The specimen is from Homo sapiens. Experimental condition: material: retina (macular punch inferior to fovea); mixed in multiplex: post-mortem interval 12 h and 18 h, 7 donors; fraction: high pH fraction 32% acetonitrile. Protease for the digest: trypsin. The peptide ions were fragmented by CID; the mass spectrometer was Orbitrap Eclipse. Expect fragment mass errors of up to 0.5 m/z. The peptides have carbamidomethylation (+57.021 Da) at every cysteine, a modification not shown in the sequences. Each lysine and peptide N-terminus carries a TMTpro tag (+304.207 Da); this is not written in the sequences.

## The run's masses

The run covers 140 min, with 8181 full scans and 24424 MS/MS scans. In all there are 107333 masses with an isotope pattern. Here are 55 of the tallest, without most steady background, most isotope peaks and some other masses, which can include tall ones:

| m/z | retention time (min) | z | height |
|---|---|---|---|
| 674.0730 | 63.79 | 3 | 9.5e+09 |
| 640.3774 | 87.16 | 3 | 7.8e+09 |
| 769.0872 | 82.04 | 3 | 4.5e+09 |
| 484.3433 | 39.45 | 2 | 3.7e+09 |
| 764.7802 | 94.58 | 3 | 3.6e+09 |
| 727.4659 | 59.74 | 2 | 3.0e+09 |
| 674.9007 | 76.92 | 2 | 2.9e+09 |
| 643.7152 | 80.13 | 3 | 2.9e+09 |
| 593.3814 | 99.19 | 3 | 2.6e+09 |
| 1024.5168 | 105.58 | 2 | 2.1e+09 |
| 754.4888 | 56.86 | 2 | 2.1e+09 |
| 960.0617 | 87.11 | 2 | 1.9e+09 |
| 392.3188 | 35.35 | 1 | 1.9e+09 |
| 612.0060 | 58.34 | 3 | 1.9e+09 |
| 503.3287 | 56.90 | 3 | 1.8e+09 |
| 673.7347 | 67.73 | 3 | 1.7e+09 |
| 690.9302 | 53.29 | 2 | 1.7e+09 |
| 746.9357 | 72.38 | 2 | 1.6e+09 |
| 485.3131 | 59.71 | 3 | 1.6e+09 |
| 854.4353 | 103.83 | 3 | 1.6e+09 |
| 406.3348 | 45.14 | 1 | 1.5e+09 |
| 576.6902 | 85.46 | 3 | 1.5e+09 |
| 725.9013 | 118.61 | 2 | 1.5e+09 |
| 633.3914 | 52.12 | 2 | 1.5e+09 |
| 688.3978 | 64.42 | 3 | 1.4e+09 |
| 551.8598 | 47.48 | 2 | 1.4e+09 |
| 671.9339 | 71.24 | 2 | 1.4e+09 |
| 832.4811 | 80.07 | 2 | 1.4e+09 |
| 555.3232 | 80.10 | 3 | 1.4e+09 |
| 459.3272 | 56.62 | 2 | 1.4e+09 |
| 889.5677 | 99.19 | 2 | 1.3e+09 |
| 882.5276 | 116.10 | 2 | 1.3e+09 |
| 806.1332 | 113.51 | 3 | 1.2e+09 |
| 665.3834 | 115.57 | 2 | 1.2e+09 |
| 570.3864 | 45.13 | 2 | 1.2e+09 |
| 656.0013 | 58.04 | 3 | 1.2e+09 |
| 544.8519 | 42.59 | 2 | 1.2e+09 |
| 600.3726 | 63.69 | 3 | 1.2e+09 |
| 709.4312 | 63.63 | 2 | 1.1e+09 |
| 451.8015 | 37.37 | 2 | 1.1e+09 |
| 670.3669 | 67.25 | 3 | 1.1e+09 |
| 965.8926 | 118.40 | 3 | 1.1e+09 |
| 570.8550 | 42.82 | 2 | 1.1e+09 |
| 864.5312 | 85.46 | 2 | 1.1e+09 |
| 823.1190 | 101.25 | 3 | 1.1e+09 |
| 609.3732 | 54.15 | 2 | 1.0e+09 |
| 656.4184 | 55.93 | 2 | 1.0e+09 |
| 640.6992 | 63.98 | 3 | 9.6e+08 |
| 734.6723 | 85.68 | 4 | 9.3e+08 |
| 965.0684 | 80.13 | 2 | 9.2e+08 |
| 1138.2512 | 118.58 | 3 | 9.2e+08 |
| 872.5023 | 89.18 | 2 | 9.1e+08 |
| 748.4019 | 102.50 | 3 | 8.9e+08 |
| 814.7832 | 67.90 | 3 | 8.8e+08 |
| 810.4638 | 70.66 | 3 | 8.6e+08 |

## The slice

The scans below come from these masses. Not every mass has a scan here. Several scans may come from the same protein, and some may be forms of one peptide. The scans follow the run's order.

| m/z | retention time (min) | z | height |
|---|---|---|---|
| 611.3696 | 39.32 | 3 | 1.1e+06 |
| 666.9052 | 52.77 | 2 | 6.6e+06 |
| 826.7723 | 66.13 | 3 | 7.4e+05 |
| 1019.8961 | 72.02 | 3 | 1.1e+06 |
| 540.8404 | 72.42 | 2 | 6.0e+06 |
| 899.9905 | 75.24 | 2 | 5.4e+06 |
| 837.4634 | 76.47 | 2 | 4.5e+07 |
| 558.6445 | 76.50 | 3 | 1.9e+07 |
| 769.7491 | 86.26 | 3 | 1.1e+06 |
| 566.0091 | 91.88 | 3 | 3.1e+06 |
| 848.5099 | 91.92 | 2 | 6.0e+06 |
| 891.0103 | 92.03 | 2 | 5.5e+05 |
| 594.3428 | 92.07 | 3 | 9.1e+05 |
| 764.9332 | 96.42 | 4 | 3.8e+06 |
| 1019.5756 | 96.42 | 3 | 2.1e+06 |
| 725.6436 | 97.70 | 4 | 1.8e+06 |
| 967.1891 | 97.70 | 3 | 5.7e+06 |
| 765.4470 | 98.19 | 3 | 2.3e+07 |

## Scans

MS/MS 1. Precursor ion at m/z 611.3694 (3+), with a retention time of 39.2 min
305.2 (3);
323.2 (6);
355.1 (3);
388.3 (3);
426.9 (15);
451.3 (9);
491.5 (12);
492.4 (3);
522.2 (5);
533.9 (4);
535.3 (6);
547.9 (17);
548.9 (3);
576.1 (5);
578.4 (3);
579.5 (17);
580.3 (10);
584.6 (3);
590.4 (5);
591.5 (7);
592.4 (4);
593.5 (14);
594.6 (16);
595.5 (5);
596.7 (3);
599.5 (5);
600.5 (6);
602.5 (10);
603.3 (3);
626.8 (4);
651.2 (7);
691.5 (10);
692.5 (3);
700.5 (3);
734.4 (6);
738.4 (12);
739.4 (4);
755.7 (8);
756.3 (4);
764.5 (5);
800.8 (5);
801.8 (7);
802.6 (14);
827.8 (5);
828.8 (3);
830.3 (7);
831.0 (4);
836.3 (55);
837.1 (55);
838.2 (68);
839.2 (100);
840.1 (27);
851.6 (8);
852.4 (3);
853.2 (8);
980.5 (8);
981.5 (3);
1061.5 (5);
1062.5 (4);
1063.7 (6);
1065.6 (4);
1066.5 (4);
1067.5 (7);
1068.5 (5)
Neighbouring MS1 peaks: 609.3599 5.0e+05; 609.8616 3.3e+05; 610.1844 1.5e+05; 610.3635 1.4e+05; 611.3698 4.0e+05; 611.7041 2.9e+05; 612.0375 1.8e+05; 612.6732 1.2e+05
Peptide call: KDEISAEK [90%]
Labelled peaks:
b4^2: 547.9
b2^2: 426.9
b3^2: 491.5
y4: 738.4
y2: 580.3
b7^2: 691.5
y1: 451.3
y5: 851.6
y6: 980.5
b5^2: 591.5
y4+i: 739.4
b6^2: 626.8

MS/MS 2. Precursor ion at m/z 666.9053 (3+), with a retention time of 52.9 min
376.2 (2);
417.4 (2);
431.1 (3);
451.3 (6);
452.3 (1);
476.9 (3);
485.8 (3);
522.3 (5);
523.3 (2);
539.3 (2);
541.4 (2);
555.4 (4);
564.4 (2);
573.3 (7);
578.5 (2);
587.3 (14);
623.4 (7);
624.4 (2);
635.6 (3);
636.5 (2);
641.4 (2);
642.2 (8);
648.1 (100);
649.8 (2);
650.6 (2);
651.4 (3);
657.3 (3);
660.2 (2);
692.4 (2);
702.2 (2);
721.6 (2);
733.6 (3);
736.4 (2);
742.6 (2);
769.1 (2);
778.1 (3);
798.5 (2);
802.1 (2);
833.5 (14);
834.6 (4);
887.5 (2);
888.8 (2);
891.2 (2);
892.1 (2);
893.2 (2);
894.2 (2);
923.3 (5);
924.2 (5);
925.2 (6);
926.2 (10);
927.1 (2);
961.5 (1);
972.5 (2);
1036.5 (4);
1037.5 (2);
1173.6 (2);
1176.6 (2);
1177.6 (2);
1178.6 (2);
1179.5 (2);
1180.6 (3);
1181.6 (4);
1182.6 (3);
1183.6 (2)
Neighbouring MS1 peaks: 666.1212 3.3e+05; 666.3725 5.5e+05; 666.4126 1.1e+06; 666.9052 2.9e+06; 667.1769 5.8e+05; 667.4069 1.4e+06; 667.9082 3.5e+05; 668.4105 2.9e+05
Peptide call: not identified

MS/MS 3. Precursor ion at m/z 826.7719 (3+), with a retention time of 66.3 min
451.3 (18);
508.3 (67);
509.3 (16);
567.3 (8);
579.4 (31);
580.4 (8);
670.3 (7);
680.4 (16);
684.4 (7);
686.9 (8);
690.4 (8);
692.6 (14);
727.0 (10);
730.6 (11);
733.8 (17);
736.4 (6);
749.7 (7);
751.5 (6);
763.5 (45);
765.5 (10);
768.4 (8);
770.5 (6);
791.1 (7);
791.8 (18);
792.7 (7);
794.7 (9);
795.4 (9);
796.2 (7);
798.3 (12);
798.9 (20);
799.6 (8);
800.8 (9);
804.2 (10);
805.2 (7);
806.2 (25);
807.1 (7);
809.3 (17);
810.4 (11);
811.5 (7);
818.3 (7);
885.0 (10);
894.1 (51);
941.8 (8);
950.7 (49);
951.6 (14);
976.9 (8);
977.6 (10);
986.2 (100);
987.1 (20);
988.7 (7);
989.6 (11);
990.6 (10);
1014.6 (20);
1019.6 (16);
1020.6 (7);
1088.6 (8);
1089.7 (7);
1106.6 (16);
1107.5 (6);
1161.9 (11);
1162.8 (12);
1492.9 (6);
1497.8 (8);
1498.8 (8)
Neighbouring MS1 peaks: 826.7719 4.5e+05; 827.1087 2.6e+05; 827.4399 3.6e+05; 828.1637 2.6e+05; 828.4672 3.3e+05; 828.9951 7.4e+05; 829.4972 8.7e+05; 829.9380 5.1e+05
Peptide call: AELADSQSPYYQELAGK [99%]
Labelled peaks:
b15^2: 986.2
y2: 508.3
b13^2: 894.1
b14^2: 950.7
y3: 579.4
b16^2: 1014.6
y1: 451.3
b7: 1019.6
y2+i: 509.3
b8: 1106.6
y4: 692.6
y10^2: 730.6
b11^2: 765.5
b13-H2O^2: 885.0
y11^2: 794.7
y9^2: 686.9
y3+i: 580.4
b8-H2O: 1088.6
b7+i: 1020.6
b8+i: 1107.5

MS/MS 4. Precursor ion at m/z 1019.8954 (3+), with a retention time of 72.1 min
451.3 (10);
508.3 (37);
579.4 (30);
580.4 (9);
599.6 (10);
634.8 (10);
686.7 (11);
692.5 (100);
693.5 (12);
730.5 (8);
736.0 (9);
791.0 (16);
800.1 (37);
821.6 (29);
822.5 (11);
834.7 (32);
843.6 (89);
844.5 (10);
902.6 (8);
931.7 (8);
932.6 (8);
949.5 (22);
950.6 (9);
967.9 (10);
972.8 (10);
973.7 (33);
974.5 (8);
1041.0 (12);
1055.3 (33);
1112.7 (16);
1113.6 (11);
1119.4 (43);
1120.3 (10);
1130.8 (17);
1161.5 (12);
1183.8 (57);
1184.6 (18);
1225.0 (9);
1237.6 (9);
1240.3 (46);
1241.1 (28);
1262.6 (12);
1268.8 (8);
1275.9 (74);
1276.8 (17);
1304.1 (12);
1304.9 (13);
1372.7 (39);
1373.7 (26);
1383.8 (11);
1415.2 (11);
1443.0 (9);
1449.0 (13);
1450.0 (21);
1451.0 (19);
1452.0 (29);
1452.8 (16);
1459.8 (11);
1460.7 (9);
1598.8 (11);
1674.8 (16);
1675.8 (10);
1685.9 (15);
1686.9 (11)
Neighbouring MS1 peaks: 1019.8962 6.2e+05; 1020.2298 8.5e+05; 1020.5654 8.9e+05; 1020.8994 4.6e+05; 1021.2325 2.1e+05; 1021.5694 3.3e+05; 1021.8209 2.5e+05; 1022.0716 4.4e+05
Compared with scan 3, the neutral mass is about 579.37 Da heavier. The peaks in common include scan 3's y1, y2, y3, y4 and y10^2. Shifted by that mass, divided by the ion's charge: scan 3's b7 to 1598.8 (b9 here), b8 to 1685.9 (b10 here), b11^2 to 1055.3 (b13^2 here), b13^2 to 1183.8 (b15^2 here), b14^2 to 1240.3 (b16^2 here).
Peptide call: FKAELADSQSPYYQELAGK [99%]
Labelled peaks:
y4: 692.5
b10^2: 843.6
b17^2: 1275.9
b15^2: 1183.8
b16^2: 1240.3
b14^2: 1119.4
y9: 1372.7
b9^2: 800.1
y2: 508.3
b12^2: 973.7
b13^2: 1055.3
b10-H2O^2: 834.7
y3: 579.4
y5: 821.6
y9+i: 1373.7
y6: 949.5
y7: 1112.7
b8-H2O: 1452.8
b9-H2O^2: 791.0
y12: 1674.8
b10: 1685.9
y4+i: 693.5
b18^2 or y18^2: 1304.1
b7: 1383.8
y10: 1459.8
y5+i: 822.5
b10+i: 1686.9
y7+i: 1113.6
b9: 1598.8
y1: 451.3
b5^2: 599.6
y12+i: 1675.8
b8^2: 736.0
y3+i: 580.4
y6+i: 950.6
y10+i: 1460.7
b6: 1268.8
y6-H2O: 931.7
y10^2: 730.5

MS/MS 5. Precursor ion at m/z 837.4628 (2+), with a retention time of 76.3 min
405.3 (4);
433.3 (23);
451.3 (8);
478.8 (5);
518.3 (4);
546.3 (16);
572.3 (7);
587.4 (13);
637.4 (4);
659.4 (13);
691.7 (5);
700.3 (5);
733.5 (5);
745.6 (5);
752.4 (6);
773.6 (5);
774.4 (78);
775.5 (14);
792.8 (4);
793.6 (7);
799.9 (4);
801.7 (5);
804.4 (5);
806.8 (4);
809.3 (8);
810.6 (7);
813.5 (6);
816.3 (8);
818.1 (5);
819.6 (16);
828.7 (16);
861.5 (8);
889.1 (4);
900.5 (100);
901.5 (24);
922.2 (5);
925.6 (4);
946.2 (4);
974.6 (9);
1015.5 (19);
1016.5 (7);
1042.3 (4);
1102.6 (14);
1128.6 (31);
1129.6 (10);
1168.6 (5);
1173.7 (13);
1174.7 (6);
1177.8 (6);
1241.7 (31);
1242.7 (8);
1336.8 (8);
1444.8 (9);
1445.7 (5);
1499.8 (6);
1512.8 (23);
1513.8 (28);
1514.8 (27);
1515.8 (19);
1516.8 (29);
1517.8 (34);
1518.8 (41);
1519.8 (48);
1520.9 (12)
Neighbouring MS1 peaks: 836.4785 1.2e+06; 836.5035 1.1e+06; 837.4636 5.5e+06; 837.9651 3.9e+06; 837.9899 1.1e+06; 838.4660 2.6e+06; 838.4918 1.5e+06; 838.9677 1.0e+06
Peptide call: QILDSLQAYYR [99%]
Labelled peaks:
y7: 900.5
b4: 774.4
y9: 1128.6
y10: 1241.7
y7+i: 901.5
b1: 433.3
y8: 1015.5
p-H2O^2: 828.7
b2: 546.3
b7: 1102.6
b4+i: 775.5
b8: 1173.7
b3: 659.4
y9+i: 1129.6
b6: 974.6
b9: 1336.8
y10+i: 1242.7
b5: 861.5
y4: 572.3
y8+i: 1016.5
b8+i: 1174.7
b10: 1499.8
y6: 813.5
y5: 700.3
a1: 405.3
a2: 518.3

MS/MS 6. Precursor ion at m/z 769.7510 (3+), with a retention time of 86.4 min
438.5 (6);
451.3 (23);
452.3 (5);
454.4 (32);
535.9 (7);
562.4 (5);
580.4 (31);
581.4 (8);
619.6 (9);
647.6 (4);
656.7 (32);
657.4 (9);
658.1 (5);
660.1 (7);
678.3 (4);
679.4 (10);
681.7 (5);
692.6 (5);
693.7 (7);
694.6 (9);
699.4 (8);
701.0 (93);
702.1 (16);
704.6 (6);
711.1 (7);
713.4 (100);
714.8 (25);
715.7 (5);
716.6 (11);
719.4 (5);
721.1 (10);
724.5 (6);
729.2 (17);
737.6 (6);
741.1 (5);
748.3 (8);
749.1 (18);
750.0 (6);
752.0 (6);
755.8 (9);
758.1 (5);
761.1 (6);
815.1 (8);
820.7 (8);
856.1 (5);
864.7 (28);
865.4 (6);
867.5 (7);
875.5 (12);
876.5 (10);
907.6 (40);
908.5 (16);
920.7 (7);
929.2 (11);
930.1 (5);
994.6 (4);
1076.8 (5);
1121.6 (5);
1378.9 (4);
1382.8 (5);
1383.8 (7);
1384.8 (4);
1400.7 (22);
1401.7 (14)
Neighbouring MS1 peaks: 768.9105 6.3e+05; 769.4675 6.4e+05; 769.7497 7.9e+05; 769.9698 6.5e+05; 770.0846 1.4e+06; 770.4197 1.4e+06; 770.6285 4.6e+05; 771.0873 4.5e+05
Peptide call: IYWNLENYPMVEK [99%]
Labelled peaks:
b8^2: 701.0
y5: 907.6
y5^2: 454.4
y2: 580.4
b11^2: 864.7
y1: 451.3
b8: 1400.7
y5+i: 908.5
b8+i: 1401.7
b12^2: 929.2
y3: 679.4
y8^2: 657.4
b7^2: 619.6
b10^2: 815.1
y6^2: 535.9
y1+i: 452.3
b5: 994.6

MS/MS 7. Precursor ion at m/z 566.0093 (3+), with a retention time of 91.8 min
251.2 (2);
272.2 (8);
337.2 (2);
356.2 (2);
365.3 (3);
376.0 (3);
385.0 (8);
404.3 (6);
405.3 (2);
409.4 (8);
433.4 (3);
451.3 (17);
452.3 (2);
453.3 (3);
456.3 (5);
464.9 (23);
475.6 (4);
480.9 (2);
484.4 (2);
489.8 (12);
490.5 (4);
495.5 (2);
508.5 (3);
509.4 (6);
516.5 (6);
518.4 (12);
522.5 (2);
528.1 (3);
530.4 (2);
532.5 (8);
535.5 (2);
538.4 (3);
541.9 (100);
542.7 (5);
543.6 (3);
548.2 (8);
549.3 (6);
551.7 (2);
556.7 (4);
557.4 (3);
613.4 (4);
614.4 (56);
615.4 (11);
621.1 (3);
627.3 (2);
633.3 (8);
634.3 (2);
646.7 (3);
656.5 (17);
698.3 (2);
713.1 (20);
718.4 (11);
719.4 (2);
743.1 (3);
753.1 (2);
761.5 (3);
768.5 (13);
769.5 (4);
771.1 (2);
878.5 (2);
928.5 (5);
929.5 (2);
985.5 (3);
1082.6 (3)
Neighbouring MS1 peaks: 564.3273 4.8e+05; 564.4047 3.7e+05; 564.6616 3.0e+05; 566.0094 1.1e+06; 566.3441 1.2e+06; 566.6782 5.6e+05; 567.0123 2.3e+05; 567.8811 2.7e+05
Peptide call: VPLPGPLFDALPR [99%]
Labelled peaks:
y10^2: 541.9
b3: 614.4
y8^2: 464.9
b11^2: 713.1
b10^2: 656.5
b5: 768.5
b7^2: 489.8
b3+i: 615.4
y6: 718.4
b5^2: 385.0
y2: 272.2
b1: 404.3
y8: 928.5
y4: 456.3
b5+i: 769.5
y10: 1082.6
y9: 985.5
b6^2: 433.4
b12^2: 761.5
y6+i: 719.4
y8+i: 929.5
b1+i: 405.3

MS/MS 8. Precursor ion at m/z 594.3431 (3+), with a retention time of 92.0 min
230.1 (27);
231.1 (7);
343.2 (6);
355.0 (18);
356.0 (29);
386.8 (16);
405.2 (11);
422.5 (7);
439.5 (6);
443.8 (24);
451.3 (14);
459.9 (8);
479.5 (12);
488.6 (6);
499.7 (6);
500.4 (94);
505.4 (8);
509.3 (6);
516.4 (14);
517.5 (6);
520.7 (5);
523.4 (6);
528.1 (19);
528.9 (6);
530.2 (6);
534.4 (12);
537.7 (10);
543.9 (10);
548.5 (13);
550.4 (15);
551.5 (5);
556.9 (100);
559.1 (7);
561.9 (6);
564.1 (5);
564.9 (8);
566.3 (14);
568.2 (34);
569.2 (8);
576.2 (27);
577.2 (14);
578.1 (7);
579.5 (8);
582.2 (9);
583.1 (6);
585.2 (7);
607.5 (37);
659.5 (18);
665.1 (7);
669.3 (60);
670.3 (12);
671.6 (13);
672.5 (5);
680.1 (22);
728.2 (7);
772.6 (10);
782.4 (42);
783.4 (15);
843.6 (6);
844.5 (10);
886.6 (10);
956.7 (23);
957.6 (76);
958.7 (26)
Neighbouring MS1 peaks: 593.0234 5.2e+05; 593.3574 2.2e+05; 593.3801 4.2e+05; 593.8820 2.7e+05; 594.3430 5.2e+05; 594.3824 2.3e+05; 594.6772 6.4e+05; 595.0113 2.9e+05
Peptide call: LGLAINLITYDDR [99%]
Labelled peaks:
b8^2: 556.9
b7^2: 500.4
y5: 669.3
y6: 782.4
b9^2: 607.5
y4: 568.2
b6^2: 443.8
b10-H2O^2: 680.1
b4: 659.5
y6+i: 783.4
y5+i: 670.3
y3: 405.2
b6: 886.6
b5: 772.6
y8^2: 505.4
y4+i: 569.2
y9^2: 561.9

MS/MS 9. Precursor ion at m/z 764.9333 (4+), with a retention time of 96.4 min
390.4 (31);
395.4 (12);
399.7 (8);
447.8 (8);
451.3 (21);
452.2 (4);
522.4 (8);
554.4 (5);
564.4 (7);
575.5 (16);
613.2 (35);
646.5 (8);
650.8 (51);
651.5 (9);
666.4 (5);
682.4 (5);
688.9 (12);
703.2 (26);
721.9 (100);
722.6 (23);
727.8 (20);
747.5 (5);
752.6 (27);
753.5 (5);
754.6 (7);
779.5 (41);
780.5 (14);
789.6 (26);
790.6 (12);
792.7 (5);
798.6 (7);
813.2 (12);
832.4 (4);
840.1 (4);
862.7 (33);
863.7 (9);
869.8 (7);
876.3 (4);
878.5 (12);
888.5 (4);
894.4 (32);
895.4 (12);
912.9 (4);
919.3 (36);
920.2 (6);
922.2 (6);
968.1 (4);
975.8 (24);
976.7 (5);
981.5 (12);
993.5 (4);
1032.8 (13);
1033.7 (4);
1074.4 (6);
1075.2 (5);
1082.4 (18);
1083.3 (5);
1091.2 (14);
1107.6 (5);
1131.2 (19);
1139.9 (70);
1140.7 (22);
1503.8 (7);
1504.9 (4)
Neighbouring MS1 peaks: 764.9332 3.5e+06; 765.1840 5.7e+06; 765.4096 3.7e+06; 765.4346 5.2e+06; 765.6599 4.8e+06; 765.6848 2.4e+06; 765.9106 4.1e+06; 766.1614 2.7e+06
Peptide call: FALNHPELVEGLVLINVDPCAK [99%]
Labelled peaks:
b18^2: 1139.9
y4: 779.5
b14^2: 919.3
b13^2: 862.7
y5: 894.4
y4^2: 390.4
b15^2: 975.8
y1: 451.3
b10^2: 727.8
b17^2: 1082.4
y4+i: 780.5
b16^2: 1032.8
y5+i: 895.4
b12^2: 813.2
y5^2: 447.8
y2: 522.4
y7: 1107.6
y7^2: 554.4
y3: 682.4
b11-H2O^2: 747.5
y6: 993.5

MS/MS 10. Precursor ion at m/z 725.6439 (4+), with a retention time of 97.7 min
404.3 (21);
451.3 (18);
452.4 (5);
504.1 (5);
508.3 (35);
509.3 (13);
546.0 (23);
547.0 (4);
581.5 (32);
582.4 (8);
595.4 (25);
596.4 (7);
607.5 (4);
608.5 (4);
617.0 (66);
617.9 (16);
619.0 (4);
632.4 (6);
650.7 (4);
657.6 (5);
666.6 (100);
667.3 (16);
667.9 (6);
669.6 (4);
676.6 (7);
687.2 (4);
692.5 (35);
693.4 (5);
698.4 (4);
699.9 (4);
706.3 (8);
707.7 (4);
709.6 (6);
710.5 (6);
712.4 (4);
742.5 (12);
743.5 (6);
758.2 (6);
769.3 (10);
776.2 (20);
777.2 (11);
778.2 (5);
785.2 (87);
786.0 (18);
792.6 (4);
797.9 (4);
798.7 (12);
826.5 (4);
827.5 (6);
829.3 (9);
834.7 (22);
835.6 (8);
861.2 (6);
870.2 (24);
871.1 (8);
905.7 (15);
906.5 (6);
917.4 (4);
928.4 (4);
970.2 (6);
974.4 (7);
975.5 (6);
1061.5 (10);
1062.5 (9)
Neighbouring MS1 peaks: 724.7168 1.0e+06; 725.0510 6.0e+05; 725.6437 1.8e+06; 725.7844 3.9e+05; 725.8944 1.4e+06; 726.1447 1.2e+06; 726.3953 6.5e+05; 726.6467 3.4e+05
Peptide call: VPMGSGQEAAVPVTWTEIFSGK [99%]
Labelled peaks:
b11^2: 666.6
y11^2: 785.2
b10^2: 617.0
y2: 508.3
b9^2: 581.5
y3: 595.4
y13^2: 870.2
b8^2: 546.0
y12^2: 834.7
b1: 404.3
y1: 451.3
y14^2: 905.7
y2+i: 509.3
y4: 742.5
y3+i: 596.4
y4+i: 743.5
b3: 632.4
y15^2: 970.2
y1+i: 452.4

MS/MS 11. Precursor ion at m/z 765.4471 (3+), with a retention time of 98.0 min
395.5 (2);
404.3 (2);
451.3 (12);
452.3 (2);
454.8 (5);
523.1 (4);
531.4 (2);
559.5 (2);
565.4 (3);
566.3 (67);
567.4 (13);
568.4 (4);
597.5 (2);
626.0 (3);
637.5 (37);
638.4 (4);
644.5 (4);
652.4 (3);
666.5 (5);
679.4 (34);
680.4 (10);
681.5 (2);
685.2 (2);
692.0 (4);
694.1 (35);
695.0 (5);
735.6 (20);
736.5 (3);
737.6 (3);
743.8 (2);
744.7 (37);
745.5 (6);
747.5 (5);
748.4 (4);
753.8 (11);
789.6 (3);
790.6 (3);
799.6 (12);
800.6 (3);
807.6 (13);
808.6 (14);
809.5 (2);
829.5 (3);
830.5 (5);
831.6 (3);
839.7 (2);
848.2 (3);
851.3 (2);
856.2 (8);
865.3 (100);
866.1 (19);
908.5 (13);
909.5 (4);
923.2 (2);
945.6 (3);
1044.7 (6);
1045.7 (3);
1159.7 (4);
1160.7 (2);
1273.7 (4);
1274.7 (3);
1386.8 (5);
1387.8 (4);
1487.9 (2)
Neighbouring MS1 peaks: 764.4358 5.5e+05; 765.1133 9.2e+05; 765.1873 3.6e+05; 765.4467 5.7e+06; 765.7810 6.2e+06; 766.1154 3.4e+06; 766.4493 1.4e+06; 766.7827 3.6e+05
Peptide call: no peptide assigned

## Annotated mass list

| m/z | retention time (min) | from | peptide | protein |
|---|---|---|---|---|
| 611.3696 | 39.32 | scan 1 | KDEISAEK | IMPG1 |
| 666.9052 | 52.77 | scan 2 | not assigned | - |
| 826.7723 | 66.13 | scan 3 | AELADSQSPYYQELAGK | IMPG1 |
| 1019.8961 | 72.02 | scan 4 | FKAELADSQSPYYQELAGK | IMPG1 |
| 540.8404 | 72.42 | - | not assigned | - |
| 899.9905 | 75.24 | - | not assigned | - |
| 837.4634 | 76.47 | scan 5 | QILDSLQAYYR | IMPG1 |
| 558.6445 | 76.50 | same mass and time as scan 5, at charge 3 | QILDSLQAYYR | IMPG1 |
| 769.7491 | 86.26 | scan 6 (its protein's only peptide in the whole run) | IYWNLENYPMVEK | IFT70B (or a close relative) (rests on one peptide) |
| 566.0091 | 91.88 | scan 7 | VPLPGPLFDALPR | INPP4A |
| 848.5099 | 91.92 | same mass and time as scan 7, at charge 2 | VPLPGPLFDALPR | INPP4A |
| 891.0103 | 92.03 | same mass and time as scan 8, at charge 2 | LGLAINLITYDDR | DDX6 |
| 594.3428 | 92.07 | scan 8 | LGLAINLITYDDR | DDX6 |
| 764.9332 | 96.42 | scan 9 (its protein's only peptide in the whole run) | FALNHPELVEGLVLINVDPCAK | NDRG3 (rests on one peptide) |
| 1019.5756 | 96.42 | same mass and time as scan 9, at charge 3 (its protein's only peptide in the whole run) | FALNHPELVEGLVLINVDPCAK | NDRG3 (rests on one peptide) |
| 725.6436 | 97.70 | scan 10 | VPMGSGQEAAVPVTWTEIFSGK | PTPN23 |
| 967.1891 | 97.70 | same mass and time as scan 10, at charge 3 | VPMGSGQEAAVPVTWTEIFSGK | PTPN23 |
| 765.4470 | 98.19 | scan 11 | not assigned | - |

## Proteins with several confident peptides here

- Scans 1, 3, 4 and 5: 4 peptides of Interphotoreceptor matrix proteoglycan 1 (IMPG1, Q17R60). These scans cover residues 88-98, 167-174 and 247-265 of its 797 residues.